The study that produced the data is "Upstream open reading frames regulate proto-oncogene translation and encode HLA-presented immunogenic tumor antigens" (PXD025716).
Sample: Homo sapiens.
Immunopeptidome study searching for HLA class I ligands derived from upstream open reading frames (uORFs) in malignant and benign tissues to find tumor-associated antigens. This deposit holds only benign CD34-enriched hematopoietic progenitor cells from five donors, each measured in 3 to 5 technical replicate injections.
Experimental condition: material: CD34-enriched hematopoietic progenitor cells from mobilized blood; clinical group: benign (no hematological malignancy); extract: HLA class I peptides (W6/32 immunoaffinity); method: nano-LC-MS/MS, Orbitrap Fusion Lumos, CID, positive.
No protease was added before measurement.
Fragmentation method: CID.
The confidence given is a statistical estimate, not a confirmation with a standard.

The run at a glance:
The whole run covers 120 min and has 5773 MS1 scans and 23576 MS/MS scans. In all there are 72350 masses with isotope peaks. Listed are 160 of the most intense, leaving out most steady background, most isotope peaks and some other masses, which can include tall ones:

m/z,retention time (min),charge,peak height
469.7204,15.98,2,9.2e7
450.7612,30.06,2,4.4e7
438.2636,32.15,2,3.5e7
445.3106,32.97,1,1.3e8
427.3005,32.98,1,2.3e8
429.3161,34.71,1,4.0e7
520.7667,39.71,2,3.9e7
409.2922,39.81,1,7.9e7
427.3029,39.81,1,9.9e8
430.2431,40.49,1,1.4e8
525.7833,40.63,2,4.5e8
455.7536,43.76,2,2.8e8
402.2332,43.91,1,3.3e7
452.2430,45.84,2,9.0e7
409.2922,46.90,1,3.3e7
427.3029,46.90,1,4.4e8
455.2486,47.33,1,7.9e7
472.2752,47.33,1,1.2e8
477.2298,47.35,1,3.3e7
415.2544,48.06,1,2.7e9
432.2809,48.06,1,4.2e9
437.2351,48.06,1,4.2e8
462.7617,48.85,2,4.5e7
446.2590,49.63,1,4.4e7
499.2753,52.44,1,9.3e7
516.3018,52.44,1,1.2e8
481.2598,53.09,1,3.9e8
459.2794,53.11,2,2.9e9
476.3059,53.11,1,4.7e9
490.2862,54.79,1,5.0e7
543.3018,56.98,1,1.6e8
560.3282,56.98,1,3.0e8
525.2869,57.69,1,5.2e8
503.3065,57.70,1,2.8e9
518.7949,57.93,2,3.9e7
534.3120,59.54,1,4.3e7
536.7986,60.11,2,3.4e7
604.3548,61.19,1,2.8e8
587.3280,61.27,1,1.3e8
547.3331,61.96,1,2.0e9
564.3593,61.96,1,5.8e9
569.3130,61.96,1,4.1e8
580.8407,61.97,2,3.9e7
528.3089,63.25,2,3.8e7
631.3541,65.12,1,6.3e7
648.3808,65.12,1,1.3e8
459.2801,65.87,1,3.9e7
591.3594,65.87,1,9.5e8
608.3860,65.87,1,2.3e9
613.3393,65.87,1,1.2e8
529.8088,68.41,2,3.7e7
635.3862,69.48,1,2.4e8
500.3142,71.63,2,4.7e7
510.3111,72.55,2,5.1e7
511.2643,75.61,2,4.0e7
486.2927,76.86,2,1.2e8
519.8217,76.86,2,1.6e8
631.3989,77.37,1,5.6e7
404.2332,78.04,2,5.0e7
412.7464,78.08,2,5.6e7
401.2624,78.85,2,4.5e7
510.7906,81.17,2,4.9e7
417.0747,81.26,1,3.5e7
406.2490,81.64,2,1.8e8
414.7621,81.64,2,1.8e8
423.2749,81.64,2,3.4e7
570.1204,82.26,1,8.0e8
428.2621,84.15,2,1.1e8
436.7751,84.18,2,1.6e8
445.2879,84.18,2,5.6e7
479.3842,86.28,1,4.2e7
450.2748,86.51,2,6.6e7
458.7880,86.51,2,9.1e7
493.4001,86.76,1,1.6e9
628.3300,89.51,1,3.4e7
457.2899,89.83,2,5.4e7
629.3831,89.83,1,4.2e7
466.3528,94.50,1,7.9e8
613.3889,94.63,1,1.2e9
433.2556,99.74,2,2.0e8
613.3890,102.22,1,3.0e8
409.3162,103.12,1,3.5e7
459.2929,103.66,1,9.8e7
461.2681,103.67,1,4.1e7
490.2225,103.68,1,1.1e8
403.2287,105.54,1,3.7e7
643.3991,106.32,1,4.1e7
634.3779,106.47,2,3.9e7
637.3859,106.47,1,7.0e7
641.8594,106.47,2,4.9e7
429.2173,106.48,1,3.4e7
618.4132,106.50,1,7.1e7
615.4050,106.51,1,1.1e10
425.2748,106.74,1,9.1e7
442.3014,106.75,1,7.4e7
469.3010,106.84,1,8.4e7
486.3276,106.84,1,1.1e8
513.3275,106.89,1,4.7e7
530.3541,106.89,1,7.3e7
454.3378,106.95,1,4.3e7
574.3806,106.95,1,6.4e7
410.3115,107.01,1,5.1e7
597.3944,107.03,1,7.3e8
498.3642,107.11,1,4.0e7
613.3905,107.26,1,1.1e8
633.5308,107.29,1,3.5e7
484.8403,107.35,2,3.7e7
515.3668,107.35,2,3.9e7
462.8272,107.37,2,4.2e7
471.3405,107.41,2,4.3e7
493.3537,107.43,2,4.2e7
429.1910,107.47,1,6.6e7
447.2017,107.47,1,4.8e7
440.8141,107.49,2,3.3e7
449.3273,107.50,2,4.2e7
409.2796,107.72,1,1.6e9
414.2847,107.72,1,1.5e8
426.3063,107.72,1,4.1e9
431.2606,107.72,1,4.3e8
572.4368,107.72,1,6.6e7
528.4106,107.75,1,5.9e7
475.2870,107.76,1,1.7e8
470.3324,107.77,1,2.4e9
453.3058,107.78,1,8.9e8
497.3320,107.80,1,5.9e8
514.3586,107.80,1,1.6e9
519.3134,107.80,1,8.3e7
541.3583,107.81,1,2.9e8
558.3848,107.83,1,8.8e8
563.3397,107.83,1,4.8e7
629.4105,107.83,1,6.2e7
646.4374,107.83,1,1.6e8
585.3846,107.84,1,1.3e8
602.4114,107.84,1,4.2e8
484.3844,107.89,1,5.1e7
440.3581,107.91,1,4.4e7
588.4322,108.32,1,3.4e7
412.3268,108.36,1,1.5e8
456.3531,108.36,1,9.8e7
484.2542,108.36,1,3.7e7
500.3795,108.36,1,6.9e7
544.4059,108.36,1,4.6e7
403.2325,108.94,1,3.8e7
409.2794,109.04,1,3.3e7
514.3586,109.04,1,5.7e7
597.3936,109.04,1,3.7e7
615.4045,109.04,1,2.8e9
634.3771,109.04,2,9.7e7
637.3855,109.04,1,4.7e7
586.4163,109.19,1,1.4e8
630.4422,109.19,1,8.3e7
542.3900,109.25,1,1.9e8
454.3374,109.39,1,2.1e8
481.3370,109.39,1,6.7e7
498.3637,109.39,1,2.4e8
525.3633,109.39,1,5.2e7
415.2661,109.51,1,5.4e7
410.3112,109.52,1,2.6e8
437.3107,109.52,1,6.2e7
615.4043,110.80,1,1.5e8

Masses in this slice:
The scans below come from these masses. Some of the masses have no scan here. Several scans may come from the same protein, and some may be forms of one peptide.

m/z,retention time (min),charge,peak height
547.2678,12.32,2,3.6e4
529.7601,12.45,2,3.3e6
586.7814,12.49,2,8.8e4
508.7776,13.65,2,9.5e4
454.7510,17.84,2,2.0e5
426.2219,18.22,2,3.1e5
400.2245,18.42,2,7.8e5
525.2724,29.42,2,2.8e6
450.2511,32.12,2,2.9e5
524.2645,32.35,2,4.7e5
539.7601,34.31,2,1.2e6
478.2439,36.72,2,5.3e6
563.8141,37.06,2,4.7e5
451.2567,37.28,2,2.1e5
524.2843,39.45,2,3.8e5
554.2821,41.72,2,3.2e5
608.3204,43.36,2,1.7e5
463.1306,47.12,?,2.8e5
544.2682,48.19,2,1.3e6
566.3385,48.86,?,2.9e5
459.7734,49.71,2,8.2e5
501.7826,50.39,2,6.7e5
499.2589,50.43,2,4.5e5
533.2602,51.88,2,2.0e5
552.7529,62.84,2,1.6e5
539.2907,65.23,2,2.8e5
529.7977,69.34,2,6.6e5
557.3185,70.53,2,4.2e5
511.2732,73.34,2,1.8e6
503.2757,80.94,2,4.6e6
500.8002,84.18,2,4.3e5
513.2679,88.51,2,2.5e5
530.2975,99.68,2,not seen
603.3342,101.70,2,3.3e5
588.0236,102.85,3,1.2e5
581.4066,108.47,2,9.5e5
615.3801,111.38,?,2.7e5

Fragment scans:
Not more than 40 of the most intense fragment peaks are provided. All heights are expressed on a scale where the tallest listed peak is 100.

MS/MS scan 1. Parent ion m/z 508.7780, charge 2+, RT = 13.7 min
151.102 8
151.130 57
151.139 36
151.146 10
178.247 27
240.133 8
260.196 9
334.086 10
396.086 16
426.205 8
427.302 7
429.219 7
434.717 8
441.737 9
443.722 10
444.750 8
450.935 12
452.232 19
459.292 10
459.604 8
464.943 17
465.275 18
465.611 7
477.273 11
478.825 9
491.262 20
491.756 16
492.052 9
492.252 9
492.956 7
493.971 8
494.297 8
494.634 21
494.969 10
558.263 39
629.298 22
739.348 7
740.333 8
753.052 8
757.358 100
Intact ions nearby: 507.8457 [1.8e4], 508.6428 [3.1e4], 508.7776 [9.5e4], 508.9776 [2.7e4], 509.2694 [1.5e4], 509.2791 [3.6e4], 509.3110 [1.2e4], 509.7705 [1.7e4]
Peptide: NRSAEAQKL [99%]
From: ATP-dependent RNA helicase DDX18 (DDX18, Q9NVP1)
Explained peaks: y2 at 260.196; b4 at 429.219; b8-NH3++ at 434.717; y4 at 459.292; b5 at 558.263; b6 at 629.298; b7-H2O at 739.348; b7-NH3 at 740.333; b7 at 757.358

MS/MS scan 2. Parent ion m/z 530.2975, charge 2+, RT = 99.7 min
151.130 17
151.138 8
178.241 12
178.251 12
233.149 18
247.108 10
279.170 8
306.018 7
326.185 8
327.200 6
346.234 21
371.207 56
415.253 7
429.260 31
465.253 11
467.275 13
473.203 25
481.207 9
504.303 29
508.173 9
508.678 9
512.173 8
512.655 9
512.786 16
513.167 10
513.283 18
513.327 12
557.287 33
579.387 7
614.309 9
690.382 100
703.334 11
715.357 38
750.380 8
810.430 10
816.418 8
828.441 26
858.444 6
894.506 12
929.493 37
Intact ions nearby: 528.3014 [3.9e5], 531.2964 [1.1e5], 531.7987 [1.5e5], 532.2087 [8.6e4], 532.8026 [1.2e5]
Peptide: LPVIGVWEF [90%]
From: Ciliogenesis and planar polarity effector 1 (CPLANE1, Q9H799)
Explained peaks: y3 at 481.207; b6 at 579.387; y6 at 750.380; b8 at 894.506

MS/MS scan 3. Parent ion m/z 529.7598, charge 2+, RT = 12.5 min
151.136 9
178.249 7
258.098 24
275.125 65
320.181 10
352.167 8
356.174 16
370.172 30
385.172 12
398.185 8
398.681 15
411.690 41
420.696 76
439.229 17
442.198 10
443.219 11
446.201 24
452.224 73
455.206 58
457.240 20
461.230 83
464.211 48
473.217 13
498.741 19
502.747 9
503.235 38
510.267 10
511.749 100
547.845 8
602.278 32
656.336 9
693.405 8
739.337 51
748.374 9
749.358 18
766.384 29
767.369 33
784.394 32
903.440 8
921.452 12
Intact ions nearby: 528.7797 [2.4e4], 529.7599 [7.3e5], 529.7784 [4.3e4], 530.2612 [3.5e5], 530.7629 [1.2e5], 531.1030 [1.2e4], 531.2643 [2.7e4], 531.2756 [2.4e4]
Peptide: HHQQAHTSL [99%]
From: Ubiquitin-like modifier-activating enzyme 7 (UBA7, P41226)
Explained peaks: b2 at 275.125; y3 at 320.181; b6++ at 370.172; b3-H2O at 385.172; b7-H2O++ at 411.690; b7++ at 420.696; y4-H2O at 439.229; y8-H2O++ at 452.224; b8-H2O++ at 455.206; y4 at 457.240; y8++ at 461.230; b8++ at 464.211; y5-H2O at 510.267; b5 at 602.278; y6 at 656.336; b6 at 739.337; y7-H2O at 766.384; y7-NH3 at 767.369; y7 at 784.394; y8-H2O at 903.440; y8 at 921.452

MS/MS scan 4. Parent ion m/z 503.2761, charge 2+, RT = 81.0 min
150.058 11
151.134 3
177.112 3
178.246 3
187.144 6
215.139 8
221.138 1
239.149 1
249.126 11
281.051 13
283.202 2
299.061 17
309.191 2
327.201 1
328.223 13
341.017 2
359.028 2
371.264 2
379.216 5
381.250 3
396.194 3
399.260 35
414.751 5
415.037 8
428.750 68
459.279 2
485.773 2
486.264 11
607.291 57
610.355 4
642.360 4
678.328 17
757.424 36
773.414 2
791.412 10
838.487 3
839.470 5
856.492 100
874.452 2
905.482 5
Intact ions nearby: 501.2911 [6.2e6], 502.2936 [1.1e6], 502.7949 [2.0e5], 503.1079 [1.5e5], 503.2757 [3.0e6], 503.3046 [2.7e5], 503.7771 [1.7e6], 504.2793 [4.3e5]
Peptide: TLIAPNFVM [99%]
From: Neutrophil elastase (ELANE, P08246)
Explained peaks: y1 at 150.058; a2 at 187.144; b2 at 215.139; y2 at 249.126; b3 at 328.223; a4 at 371.264; b4-H2O at 381.250; y3 at 396.194; b4 at 399.260; y5 at 607.291; b6 at 610.355; y6 at 678.328; b7 at 757.424; y7 at 791.412; b8-H2O at 838.487; b8-NH3 at 839.470; b8 at 856.492

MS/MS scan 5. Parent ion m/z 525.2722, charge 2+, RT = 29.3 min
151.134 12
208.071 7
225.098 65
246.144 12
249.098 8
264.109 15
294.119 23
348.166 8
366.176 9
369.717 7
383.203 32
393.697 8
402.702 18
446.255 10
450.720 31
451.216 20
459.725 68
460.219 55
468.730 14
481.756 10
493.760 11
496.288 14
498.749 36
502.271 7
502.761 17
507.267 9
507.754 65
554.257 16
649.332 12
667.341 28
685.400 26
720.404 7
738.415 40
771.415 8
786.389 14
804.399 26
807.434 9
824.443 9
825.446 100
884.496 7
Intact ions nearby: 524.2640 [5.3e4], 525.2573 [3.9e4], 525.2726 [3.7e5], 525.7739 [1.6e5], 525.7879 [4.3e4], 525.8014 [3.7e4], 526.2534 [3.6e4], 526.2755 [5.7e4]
Peptide: SHSELIHNL [99%]
From: Protein-L-isoaspartate(D-aspartate) O-methyltransferase (PCMT1, P22061)
Explained peaks: b2 at 225.098; y2 at 246.144; b3-H2O at 294.119; y3-NH3 at 366.176; y3 at 383.203; b7-H2O++ at 393.697; b7++ at 402.702; b8-H2O++ at 450.720; b8-NH3++ at 451.216; b8++ at 459.725; y8++ at 481.756; y4 at 496.288; b5 at 554.257; b6-H2O at 649.332; b6 at 667.341; y6-H2O at 720.404; y6 at 738.415; b7-H2O at 786.389; b7 at 804.399; y7-H2O at 807.434; y7 at 825.446

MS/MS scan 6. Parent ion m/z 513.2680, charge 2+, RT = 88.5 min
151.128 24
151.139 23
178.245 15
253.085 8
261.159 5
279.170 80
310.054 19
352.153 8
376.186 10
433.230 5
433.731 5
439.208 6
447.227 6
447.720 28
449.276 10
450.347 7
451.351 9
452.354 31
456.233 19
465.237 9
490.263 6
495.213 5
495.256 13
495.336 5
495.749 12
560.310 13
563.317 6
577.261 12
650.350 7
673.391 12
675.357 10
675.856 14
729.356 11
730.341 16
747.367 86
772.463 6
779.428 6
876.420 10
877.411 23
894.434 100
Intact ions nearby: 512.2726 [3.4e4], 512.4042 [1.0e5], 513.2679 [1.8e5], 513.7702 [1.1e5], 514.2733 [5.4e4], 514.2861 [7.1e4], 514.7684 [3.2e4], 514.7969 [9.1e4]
Peptide: FLDSNGLFL [99%]
From: Ceroid-lipofuscinosis neuronal protein 6 (CLN6, Q9NWW5)
Explained peaks: b2 at 261.159; y2 at 279.170; b3 at 376.186; y4 at 449.276; y5 at 563.317; b5 at 577.261; y6 at 650.350; b7-H2O at 729.356; b7-NH3 at 730.341; b7 at 747.367; b8-H2O at 876.420; b8-NH3 at 877.411; b8 at 894.434

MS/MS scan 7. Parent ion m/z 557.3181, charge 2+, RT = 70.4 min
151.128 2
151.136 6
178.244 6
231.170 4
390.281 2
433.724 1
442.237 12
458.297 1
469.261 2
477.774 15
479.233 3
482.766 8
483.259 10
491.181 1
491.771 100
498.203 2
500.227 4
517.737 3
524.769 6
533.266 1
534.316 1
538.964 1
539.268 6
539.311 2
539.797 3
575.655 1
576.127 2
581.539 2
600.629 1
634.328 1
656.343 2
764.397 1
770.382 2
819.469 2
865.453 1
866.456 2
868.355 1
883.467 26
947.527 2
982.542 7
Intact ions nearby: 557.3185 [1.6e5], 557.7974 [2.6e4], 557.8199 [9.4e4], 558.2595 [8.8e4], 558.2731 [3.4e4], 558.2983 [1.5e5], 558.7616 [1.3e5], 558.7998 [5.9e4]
Peptide: EHILYNLVL [95%]
From: FHF complex subunit HOOK interacting protein 2A (FHIP2A, Q5W0V3)
Explained peaks: y2 at 231.170; b7-NH3++ at 433.724; b7++ at 442.237; y4 at 458.297; b8-H2O++ at 482.766; b8-NH3++ at 483.259; b8++ at 491.771; b5 at 656.343; b6 at 770.382; b7-H2O at 865.453; b7 at 883.467; b8 at 982.542

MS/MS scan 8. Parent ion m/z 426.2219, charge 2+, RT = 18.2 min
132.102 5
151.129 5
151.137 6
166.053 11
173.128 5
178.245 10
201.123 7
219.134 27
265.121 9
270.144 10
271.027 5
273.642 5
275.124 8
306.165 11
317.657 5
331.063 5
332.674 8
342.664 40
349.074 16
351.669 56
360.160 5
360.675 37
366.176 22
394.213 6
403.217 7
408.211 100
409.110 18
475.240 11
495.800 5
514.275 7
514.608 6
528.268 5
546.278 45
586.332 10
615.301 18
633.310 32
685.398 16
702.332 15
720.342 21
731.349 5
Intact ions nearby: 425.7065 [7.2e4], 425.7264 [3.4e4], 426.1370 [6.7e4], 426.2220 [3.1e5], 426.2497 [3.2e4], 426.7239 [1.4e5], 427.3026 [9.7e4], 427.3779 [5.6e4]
Peptide: HHSLASSL [99%]
From: Segment polarity protein dishevelled homolog DVL-3 (DVL3, Q92997)
Explained peaks: y1 at 132.102; y2-H2O at 201.123; y2 at 219.134; b5++ at 273.642; b2 at 275.124; y3 at 306.165; b7-H2O++ at 351.669; b7++ at 360.675; b4 at 475.240; b5-H2O at 528.268; b5 at 546.278; b6-H2O at 615.301; b6 at 633.310; b7-H2O at 702.332; b7 at 720.342

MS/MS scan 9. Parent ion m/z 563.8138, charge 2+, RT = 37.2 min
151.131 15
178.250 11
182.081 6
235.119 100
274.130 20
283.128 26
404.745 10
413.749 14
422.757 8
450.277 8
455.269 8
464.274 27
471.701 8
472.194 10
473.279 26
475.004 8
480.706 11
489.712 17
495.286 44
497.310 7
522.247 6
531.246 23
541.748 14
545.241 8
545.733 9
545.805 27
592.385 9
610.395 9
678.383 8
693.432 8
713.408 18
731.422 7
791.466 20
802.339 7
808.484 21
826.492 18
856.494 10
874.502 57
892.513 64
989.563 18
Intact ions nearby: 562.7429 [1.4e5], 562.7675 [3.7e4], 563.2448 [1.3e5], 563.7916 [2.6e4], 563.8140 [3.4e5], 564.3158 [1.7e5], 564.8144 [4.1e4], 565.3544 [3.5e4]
Peptide: HPTLGPKITY [99%]
From: GATOR1 complex protein NPRL2 (NPRL2, Q8WTW4)
Explained peaks: y1 at 182.081; b2 at 235.119; y2 at 283.128; b8-H2O++ at 413.749; b8++ at 422.757; b9-H2O++ at 464.274; b9++ at 473.279; y9++ at 495.286; y6 at 678.383; b7-H2O at 713.408; b7 at 731.422; y7 at 791.466; b8-H2O at 826.492; y8-H2O at 874.502; y8 at 892.513; y9 at 989.563

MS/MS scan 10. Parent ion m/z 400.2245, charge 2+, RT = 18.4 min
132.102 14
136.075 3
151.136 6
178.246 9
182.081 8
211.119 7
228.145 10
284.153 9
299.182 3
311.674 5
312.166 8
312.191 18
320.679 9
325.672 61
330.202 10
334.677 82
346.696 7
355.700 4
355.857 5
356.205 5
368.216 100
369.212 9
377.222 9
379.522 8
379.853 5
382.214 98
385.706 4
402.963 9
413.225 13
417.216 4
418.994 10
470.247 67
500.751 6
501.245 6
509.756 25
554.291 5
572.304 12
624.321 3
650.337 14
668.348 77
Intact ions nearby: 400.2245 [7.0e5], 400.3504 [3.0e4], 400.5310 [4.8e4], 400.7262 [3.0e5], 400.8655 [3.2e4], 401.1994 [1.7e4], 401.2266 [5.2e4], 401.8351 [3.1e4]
Peptide: ARAGGGPTL [99%]
From: Membrane-bound acylglycerophosphatidylinositol O-acyltransferase MBOAT7 (MBOAT7, Q96N66)
Explained peaks: y1 at 132.102; b2-NH3 at 211.119; b2 at 228.145; b7++ at 284.153; b3 at 299.182; y3-H2O at 312.191; b8-H2O++ at 325.672; y3 at 330.202; b8++ at 334.677; y8-H2O++ at 355.700; b4 at 356.205; y4-H2O at 369.212; b5 at 413.225; b6 at 470.247; y7-H2O at 554.291; y7 at 572.304; b8-H2O at 650.337; b8 at 668.348

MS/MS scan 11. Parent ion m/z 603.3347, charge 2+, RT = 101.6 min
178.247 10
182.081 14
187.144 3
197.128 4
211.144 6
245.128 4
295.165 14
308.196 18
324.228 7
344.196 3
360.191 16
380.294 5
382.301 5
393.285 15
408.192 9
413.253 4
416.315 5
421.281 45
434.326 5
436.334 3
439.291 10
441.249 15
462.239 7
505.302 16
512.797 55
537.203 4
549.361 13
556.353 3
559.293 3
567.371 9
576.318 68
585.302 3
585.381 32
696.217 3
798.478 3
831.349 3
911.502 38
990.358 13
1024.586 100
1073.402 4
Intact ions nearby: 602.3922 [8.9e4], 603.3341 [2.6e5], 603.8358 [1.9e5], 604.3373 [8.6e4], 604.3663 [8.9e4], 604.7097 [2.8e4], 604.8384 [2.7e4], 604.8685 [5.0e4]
Peptide: YPFPVPPLLY [90%]
From: Double-stranded RNA-binding protein Staufen homolog 1 (STAU1, O95793)
Explained peaks: y1 at 182.081; y2 at 295.165; internal PPL at 308.196; internal PLL at 324.228; internal FPV at 344.196; b3 at 408.192; internal PPLL at 421.281; internal PFPV at 441.249; y4 at 505.302; y7 at 798.478; b8 at 911.502; b9 at 1024.586

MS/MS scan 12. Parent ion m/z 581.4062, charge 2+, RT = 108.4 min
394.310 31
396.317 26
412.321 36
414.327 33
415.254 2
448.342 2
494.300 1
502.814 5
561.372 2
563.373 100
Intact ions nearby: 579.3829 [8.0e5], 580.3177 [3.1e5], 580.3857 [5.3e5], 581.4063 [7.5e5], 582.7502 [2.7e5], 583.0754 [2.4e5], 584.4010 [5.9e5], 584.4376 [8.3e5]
Peptide: unidentified

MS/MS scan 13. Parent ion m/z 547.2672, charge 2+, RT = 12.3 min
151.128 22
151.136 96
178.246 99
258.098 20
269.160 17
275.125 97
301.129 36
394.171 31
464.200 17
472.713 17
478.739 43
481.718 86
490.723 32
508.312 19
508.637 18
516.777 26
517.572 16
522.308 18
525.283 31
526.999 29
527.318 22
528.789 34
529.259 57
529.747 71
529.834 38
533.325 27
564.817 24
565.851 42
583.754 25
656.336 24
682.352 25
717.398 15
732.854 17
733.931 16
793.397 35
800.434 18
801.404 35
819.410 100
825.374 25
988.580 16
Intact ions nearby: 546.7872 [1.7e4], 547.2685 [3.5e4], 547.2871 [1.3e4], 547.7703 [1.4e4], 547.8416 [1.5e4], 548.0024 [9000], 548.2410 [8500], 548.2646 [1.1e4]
Peptide: HHHTSPQHL [99%]
From: Serine/threonine-protein kinase SIK3 (SIK3, Q9Y2K2)
Explained peaks: y2 at 269.160; b2 at 275.125; b3-H2O at 394.171; b8-H2O++ at 472.713; y8++ at 478.739; b8++ at 481.718; y6 at 682.352; y7-H2O at 801.404; y7 at 819.410; b7 at 825.374

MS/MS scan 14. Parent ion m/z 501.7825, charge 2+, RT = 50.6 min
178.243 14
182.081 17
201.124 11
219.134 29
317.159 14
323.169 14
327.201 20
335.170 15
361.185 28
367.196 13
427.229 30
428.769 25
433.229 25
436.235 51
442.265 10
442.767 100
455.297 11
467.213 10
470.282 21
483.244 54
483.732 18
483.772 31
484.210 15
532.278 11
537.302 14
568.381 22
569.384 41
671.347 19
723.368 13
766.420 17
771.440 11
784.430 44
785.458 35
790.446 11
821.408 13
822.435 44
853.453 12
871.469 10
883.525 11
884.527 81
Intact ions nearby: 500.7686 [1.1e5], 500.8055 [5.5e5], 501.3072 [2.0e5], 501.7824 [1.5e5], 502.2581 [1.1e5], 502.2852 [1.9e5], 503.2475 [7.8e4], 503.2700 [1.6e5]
Peptide: ERSGLQLSL [90%]
From: Nuclear autoantigen Sp-100 (SP100, P23497)
Explained peaks: y2-H2O at 201.124; y2 at 219.134; b8-H2O++ at 427.229; b8++ at 436.235; y4-H2O at 442.265; b6 at 671.347; b7-H2O at 766.420; b7 at 784.430; b8-H2O at 853.453; b8 at 871.469

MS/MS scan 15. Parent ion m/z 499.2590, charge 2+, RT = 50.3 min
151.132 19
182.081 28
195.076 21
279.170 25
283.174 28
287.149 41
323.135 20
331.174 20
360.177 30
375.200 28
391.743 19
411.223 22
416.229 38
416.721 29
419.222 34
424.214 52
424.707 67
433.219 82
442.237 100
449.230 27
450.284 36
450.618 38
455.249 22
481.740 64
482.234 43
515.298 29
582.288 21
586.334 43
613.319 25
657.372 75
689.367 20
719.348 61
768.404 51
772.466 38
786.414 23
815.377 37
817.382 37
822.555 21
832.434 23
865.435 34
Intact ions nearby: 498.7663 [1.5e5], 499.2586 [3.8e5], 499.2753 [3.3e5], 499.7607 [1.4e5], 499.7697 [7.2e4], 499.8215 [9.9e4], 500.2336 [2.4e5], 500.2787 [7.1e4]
Peptide: NPEAAVHIF [99%]
From: DnaJ homolog subfamily C member 13 (DNAJC13, O75165)
Explained peaks: b2-NH3 at 195.076; y2 at 279.170; b3-H2O at 323.135; b7++ at 360.177; y3 at 416.229; b8++ at 416.721; y8++ at 442.237; y4 at 515.298; b6 at 582.288; y5 at 586.334; y6 at 657.372; b7 at 719.348; y7-H2O at 768.404; y7 at 786.414; b8 at 832.434

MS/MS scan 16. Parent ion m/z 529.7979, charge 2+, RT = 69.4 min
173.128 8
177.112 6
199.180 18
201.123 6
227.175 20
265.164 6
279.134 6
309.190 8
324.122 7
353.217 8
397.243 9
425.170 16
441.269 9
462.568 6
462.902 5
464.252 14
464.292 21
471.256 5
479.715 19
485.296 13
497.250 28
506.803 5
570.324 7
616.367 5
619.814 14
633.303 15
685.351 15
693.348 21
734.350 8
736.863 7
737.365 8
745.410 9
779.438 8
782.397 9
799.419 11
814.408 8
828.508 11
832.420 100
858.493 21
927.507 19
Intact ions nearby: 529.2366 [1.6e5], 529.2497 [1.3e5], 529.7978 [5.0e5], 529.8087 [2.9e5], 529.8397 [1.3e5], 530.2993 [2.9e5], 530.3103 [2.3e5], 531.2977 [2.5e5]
Peptide: LLFDVHTTL [99%]
From: Ciliogenesis and planar polarity effector 1 (CPLANE1, Q9H799)
Explained peaks: a2 at 199.180; b2 at 227.175; b8++ at 464.252; y4 at 471.256; y5 at 570.324; y6 at 685.351; y7-H2O at 814.408; y7 at 832.420

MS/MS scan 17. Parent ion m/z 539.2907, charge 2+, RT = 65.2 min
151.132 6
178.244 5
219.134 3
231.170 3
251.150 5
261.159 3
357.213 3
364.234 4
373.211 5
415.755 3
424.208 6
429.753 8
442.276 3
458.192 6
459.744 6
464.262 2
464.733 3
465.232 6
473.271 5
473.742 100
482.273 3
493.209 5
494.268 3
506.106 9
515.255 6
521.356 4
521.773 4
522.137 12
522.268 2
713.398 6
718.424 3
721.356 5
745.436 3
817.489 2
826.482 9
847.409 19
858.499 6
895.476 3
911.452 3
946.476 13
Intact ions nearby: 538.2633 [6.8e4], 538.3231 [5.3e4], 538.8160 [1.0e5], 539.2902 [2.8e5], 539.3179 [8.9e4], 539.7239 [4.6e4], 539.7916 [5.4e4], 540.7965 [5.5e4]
Peptide: NHLTYFAVL [99%]
From: Adhesion G-protein coupled receptor G1 (ADGRG1, Q9Y653) (or a close relative)
Explained peaks: y2 at 231.170; internal HL at 251.150; b7++ at 424.208; b8-H2O++ at 464.733; b8-NH3++ at 465.232; b8++ at 473.742; b7 at 847.409; b8 at 946.476

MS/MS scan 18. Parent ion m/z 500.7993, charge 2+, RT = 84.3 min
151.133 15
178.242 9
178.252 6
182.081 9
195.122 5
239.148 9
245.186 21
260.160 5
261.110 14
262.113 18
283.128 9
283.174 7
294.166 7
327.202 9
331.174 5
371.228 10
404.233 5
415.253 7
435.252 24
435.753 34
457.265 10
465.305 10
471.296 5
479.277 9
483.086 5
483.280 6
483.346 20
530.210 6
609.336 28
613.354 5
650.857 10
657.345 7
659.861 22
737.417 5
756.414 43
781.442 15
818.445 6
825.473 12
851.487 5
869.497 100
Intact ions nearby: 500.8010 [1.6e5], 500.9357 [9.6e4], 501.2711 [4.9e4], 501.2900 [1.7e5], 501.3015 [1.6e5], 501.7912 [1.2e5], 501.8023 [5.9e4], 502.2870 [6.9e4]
Peptide: VLIDDTVLL [90%]
From: Kelch domain-containing protein 3 (KLHDC3, Q9BQ90)
Explained peaks: y2 at 245.186; b6 at 657.345; b7 at 756.414; b8-H2O at 851.487; b8 at 869.497

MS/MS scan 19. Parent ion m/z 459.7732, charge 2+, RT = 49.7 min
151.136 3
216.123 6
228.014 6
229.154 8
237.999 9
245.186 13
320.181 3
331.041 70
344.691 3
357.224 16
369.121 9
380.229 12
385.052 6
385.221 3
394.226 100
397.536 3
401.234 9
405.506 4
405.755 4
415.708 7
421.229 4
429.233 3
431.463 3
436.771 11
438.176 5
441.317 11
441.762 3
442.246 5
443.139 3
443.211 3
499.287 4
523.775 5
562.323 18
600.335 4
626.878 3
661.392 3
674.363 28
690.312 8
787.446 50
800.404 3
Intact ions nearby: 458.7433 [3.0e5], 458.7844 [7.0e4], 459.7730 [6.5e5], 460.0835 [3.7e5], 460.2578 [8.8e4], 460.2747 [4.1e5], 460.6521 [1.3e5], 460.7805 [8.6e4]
Peptide: TRVPGYLL [99%]
From: Protein FAM110A (FAM110A, Q9BQ89)
Explained peaks: y2 at 245.186; b3 at 357.224; b7-H2O++ at 385.221; b7++ at 394.226; y5 at 562.323; y6 at 661.392; b6 at 674.363; b7 at 787.446

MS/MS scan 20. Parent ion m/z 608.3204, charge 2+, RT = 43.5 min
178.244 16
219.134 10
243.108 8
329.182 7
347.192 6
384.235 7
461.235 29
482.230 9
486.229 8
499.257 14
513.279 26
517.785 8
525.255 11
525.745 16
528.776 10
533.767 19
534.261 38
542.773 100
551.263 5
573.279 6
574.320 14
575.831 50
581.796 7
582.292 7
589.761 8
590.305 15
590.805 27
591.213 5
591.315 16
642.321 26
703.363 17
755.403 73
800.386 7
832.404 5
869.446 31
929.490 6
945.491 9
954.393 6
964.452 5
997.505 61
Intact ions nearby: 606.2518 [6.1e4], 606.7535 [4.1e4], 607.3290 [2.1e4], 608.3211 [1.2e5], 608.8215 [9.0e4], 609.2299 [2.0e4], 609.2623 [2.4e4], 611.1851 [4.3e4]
Peptide: NRIEELNQSL [99%]
From: VPS35 endosomal protein-sorting factor-like (VPS35L, Q7Z3J2)
Explained peaks: y2 at 219.134; internal NQ at 243.108; y3-H2O at 329.182; y3 at 347.192; b3 at 384.235; y4 at 461.235; b8++ at 499.257; b4 at 513.279; b9-H2O++ at 533.767; b9-NH3++ at 534.261; b9++ at 542.773; y5 at 574.320; b5 at 642.321; y6 at 703.363; b6 at 755.403; y7 at 832.404; b7 at 869.446; y8 at 945.491; b8 at 997.505

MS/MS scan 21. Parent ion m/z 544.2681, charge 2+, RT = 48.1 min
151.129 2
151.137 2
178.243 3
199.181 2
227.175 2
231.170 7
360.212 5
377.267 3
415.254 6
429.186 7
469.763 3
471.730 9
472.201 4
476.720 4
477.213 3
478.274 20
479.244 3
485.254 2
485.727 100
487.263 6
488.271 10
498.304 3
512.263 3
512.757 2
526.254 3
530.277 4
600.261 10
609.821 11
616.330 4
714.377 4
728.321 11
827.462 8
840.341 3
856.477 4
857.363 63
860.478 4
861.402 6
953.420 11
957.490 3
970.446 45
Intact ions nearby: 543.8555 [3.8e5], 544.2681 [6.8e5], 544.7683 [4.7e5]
Peptide: NLDEQQELV [99%]
From: Receptor-type tyrosine-protein phosphatase C (PTPRC, P08575)
Explained peaks: y2 at 231.170; y3 at 360.212; b4 at 472.201; y4 at 488.271; b5 at 600.261; y5 at 616.330; b6 at 728.321; b7-NH3 at 840.341; b7 at 857.363; b8-NH3 at 953.420; b8 at 970.446

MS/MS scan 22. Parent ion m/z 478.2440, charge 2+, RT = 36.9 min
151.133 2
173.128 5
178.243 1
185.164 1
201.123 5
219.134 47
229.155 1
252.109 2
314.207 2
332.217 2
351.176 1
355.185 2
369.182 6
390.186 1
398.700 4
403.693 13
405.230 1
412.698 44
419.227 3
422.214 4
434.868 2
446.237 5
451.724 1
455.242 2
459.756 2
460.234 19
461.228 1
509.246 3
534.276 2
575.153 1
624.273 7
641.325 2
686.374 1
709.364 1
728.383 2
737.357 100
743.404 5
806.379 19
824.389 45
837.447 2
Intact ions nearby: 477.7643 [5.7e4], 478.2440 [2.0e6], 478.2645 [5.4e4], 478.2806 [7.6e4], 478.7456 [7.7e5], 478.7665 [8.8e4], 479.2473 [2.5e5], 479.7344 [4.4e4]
Peptide: NHVASDISL [99%]
From: Protein sel-1 homolog 1 (SEL1L, Q9UBV2)
Explained peaks: y2-H2O at 201.123; y2 at 219.134; b2 at 252.109; y3-H2O at 314.207; y3 at 332.217; b3 at 351.176; b7++ at 369.182; b8-H2O++ at 403.693; b8++ at 412.698; b4 at 422.214; b5 at 509.246; y5 at 534.276; b6 at 624.273; y7-H2O at 686.374; a7 at 709.364; b7 at 737.357; b8-H2O at 806.379; b8 at 824.389

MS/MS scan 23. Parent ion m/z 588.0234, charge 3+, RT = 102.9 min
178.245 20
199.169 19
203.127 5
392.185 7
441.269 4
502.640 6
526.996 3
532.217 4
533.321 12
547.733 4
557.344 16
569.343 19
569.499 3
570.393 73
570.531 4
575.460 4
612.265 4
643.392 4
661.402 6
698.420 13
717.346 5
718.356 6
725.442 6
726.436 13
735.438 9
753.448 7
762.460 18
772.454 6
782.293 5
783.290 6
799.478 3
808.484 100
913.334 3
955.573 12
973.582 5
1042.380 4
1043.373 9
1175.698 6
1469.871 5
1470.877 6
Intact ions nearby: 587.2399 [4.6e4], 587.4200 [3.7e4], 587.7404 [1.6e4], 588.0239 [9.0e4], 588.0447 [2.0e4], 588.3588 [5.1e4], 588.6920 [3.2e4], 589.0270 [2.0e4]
Peptide: no peptide assigned

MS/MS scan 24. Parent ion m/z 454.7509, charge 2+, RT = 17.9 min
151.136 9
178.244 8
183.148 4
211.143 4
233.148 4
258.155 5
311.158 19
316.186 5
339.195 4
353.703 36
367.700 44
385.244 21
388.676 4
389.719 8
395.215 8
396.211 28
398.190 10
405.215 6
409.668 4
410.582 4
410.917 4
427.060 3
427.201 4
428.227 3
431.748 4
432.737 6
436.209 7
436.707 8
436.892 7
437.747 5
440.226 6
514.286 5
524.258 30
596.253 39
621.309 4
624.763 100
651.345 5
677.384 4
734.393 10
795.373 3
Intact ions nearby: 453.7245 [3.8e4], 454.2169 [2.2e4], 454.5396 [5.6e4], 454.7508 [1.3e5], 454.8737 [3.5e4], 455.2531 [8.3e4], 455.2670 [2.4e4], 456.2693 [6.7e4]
Peptide: TRHEPIGV [99%]
From: Aldehyde dehydrogenase 1A1 (ALDH1A1, P00352) (or a close relative)
Explained peaks: b2 at 258.155; b5++ at 311.158; b6++ at 367.700; y4 at 385.244; b3 at 395.215; b7++ at 396.211; y5 at 514.286; b4 at 524.258; b5 at 621.309; y6 at 651.345; b6 at 734.393

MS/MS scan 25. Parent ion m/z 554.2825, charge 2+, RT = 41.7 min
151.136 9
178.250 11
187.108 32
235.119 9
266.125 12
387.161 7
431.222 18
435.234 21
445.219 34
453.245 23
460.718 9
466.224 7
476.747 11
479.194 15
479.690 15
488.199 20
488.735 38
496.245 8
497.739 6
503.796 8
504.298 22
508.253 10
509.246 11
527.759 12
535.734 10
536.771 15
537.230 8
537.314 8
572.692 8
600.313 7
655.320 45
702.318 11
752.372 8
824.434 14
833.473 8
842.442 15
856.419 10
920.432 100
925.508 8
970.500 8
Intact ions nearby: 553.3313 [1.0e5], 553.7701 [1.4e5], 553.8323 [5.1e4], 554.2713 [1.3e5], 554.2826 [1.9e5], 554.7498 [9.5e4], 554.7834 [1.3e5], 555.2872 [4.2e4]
Peptide: HQELFPHSL [99%]
From: DNA-directed RNA polymerase I subunit RPA2 (POLR1B, Q9H9Y6)
Explained peaks: b2 at 266.125; y4-H2O at 435.234; b7++ at 445.219; y4 at 453.245; y8-H2O++ at 476.747; b8++ at 488.735; b4 at 508.253; y5 at 600.313; b5 at 655.320; b6 at 752.372; y7-H2O at 824.434; y7 at 842.442; y8 at 970.500

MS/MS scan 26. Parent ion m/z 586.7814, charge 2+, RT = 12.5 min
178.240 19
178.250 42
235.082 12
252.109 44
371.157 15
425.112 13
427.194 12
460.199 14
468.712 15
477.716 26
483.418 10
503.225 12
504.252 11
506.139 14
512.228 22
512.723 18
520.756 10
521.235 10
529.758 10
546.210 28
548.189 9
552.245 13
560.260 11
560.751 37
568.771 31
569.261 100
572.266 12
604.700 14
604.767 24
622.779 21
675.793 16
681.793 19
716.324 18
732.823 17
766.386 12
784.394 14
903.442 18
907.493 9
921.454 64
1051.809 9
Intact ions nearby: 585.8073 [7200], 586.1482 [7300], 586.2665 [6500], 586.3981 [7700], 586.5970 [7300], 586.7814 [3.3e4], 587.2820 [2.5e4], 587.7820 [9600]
Relative to scan 3, the neutral mass is about 114.04 Da heavier. The peaks in common include scan 3's y7 and y8. Moved by the same mass, divided by the ion's charge: that scan's b5 to 716.324 (b6 here), b6++ to 427.194 (b7++ here), b7++ to 477.716 (b8++ here), b8++ to 521.235 (b9++ here).
Peptide: NHHQQAHTSL [99%]
From: Ubiquitin-like modifier-activating enzyme 7 (UBA7, P41226)
Explained peaks: b2-NH3 at 235.082; b2 at 252.109; b3-H2O at 371.157; b7++ at 427.194; b8-H2O++ at 468.712; b8++ at 477.716; b9-H2O++ at 512.228; b9-NH3++ at 512.723; y9-H2O++ at 520.756; b9++ at 521.235; y9++ at 529.758; b6 at 716.324; y7-H2O at 766.386; y7 at 784.394; y8-H2O at 903.442; y8 at 921.454

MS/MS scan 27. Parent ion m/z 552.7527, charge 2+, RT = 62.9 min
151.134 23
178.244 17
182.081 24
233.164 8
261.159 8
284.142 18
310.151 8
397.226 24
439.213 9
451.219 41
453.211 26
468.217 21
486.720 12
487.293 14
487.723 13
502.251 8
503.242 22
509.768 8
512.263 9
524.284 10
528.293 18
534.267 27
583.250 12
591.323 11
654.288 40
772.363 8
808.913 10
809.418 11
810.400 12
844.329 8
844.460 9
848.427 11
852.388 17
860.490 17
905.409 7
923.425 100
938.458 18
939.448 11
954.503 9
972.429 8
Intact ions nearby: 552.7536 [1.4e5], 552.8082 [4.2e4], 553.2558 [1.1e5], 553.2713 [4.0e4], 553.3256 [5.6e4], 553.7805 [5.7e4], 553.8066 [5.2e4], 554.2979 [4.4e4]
Peptide: SPWPDAPTAY [99%]
From: Upstream-binding protein 1 (UBP1, Q9NZI7)
Explained peaks: y1 at 182.081; y4 at 451.219; b5 at 583.250; b6 at 654.288; b8 at 852.388; b9-H2O at 905.409; b9 at 923.425

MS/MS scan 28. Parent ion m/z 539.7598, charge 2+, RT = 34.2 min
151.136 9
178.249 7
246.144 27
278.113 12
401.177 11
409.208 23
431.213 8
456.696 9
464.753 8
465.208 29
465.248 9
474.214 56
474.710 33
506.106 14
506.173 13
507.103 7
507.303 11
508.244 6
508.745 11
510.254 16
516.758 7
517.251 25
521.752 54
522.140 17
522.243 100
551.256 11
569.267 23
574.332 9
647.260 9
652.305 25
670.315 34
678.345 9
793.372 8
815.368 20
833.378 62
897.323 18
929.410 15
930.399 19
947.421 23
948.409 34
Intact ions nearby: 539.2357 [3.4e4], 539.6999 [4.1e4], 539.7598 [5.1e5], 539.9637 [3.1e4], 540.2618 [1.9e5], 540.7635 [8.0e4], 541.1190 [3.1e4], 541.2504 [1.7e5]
Peptide: ERDPATYNI [99%]
From: DnaJ homolog subfamily C member 13 (DNAJC13, O75165)
Explained peaks: y2 at 246.144; internal YN at 278.113; b3 at 401.177; y3 at 409.208; b8-H2O++ at 465.208; b8++ at 474.214; y4 at 510.254; b5-H2O at 551.256; b5 at 569.267; b6-H2O at 652.305; b6 at 670.315; y6 at 678.345; y7 at 793.372; b7-H2O at 815.368; b7 at 833.378; b8-H2O at 929.410; b8-NH3 at 930.399; b8 at 947.421

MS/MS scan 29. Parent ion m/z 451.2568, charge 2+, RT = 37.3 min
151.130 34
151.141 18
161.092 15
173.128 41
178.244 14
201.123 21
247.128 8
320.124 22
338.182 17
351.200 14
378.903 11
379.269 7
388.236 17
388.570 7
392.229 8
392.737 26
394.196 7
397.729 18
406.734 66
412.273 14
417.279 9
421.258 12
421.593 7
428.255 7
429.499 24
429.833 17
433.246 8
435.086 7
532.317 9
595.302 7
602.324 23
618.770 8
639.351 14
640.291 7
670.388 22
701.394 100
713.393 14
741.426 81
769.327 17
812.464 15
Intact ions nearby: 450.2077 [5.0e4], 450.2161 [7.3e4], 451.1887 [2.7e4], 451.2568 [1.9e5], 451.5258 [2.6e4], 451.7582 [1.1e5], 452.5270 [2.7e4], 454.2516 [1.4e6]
Peptide: SLVDRVAAA [99%]
From: Atrial natriuretic peptide receptor 3 (NPR3, P17342)
Explained peaks: y2 at 161.092; a2 at 173.128; b2 at 201.123; y7++ at 351.200; b8-H2O++ at 397.729; b8++ at 406.734; y6 at 602.324; b6 at 670.388; y7 at 701.394; b7 at 741.426; b8 at 812.464

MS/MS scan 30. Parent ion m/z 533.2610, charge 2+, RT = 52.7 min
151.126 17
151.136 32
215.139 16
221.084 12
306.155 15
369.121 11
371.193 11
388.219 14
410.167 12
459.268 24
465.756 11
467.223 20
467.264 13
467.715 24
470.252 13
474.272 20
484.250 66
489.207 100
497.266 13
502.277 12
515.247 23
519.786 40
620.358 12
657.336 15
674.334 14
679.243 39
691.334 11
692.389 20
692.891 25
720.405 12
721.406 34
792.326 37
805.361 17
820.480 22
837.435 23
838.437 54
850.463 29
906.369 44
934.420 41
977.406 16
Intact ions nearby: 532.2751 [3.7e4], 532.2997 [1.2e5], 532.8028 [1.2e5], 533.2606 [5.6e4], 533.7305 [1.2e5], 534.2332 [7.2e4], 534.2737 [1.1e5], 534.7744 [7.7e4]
Peptide: LLM[Oxidation]STENEL [75%]
From: Transcriptional activator Myb (MYB, P10242), if the peptide is right
Explained peaks: b6 at 691.334; b7 at 805.361; b8 at 934.420

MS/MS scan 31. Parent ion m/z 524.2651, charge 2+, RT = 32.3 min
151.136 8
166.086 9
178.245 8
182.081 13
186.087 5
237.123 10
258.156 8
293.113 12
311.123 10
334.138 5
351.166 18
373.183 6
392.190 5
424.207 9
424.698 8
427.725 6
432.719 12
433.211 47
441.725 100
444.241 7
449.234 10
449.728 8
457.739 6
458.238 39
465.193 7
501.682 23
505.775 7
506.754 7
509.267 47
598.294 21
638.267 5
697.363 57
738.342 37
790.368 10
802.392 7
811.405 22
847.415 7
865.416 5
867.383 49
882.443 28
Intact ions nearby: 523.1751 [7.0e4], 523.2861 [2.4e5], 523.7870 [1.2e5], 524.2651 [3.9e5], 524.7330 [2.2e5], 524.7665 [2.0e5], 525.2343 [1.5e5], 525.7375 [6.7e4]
Peptide: TRDPQVNAF [99%]
From: von Willebrand factor A domain-containing protein 8 (VWA8, A3KMH1)
Explained peaks: y1 at 166.086; internal NA at 186.087; y2 at 237.123; b2 at 258.156; y3-NH3 at 334.138; y3 at 351.166; b3 at 373.183; b8-H2O++ at 432.719; y4-NH3 at 433.211; b8++ at 441.725; b5 at 598.294; b6 at 697.363; y7 at 790.368; b7 at 811.405; b8-NH3 at 865.416; b8 at 882.443

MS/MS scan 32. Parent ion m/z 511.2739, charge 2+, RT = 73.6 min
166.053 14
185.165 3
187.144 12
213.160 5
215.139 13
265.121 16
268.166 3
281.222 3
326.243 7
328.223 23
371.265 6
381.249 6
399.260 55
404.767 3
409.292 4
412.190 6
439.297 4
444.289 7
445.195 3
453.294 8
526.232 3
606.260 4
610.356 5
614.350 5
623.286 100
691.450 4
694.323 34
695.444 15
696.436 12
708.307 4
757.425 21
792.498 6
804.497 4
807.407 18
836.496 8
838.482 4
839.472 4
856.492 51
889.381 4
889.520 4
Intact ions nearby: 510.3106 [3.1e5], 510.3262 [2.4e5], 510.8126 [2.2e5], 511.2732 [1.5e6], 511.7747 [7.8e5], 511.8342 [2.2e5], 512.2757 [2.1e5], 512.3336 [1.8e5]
Compared with scan 4, this peptide measures about 16.00 Da heavier. Recurring here: scan 4's b2, b3, b4, b6, b7 and b8. Shifted by that mass: scan 4's y1 to 166.053, y2 to 265.121, y3 to 412.190, y5 to 623.286, y6 to 694.323.
Peptide: TLIAPNFVM[Oxidation] [99%]
From: Neutrophil elastase (ELANE, P08246)
Explained peaks: y1 at 166.053; a2 at 187.144; b2 at 215.139; y2 at 265.121; b3 at 328.223; a4 at 371.265; b4-H2O at 381.249; b4 at 399.260; y3 at 412.190; y4 at 526.232; y5-NH3 at 606.260; b6 at 610.356; y5 at 623.286; y6 at 694.323; b7 at 757.425; y7 at 807.407; b8-H2O at 838.482; b8-NH3 at 839.472; b8 at 856.492

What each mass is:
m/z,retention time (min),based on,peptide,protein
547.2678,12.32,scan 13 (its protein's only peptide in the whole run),HHHTSPQHL,SIK3 (rests on one peptide)
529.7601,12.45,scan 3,HHQQAHTSL,UBA7
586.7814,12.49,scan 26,NHHQQAHTSL,UBA7
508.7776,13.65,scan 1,NRSAEAQKL,DDX18
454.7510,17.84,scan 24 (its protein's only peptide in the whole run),TRHEPIGV,ALDH1A1 (or a close relative) (rests on one peptide)
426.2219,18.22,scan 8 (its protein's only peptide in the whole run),HHSLASSL,DVL3 (rests on one peptide)
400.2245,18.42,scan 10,ARAGGGPTL,MBOAT7
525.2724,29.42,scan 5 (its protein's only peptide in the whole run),SHSELIHNL,PCMT1 (rests on one peptide)
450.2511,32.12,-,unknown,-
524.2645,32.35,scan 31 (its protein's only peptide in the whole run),TRDPQVNAF,VWA8 (rests on one peptide)
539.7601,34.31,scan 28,ERDPATYNI,DNAJC13
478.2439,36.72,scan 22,NHVASDISL,SEL1L
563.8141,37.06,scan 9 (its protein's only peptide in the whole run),HPTLGPKITY,NPRL2 (rests on one peptide)
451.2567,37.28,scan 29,SLVDRVAAA,NPR3
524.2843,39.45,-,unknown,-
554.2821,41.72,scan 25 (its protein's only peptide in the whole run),HQELFPHSL,POLR1B (rests on one peptide)
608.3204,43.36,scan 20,NRIEELNQSL,VPS35L
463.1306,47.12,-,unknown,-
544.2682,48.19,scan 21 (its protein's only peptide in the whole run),NLDEQQELV,PTPRC (rests on one peptide)
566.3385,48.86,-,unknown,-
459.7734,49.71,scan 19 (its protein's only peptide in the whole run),TRVPGYLL,FAM110A (rests on one peptide)
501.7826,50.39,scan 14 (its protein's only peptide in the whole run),ERSGLQLSL,SP100 (rests on one peptide)
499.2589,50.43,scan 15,NPEAAVHIF,DNAJC13
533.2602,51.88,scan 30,LLM[Oxidation]STENEL (uncertain),"MYB, if the peptide is right"
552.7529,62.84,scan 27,SPWPDAPTAY,UBP1
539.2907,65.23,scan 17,NHLTYFAVL,ADGRG1 (or a close relative)
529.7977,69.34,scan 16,LLFDVHTTL,CPLANE1
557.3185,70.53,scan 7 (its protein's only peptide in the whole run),EHILYNLVL,FHIP2A (rests on one peptide)
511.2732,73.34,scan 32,TLIAPNFVM[Oxidation],ELANE
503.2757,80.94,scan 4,TLIAPNFVM,ELANE
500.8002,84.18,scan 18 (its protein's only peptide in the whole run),VLIDDTVLL,KLHDC3 (rests on one peptide)
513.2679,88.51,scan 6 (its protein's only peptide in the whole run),FLDSNGLFL,CLN6 (rests on one peptide)
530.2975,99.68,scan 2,LPVIGVWEF,CPLANE1
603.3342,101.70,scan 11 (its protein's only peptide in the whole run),YPFPVPPLLY,STAU1 (rests on one peptide)
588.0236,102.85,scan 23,unknown,-
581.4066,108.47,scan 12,unknown,-
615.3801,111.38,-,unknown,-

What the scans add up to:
- Scans 2 and 16: 2 peptides of Ciliogenesis and planar polarity effector 1 (CPLANE1, Q9H799). These scans cover residues 1535-1543 and 1592-1600 of its 3197 residues.
- Scans 3 and 26: 2 peptides of Ubiquitin-like modifier-activating enzyme 7 (UBA7, P41226). These scans cover residues 631-640 of its 1012 residues.
- Scans 15 and 28: 2 peptides of DnaJ homolog subfamily C member 13 (DNAJC13, O75165). These scans cover residues 264-272 and 1911-1919 of its 2243 residues.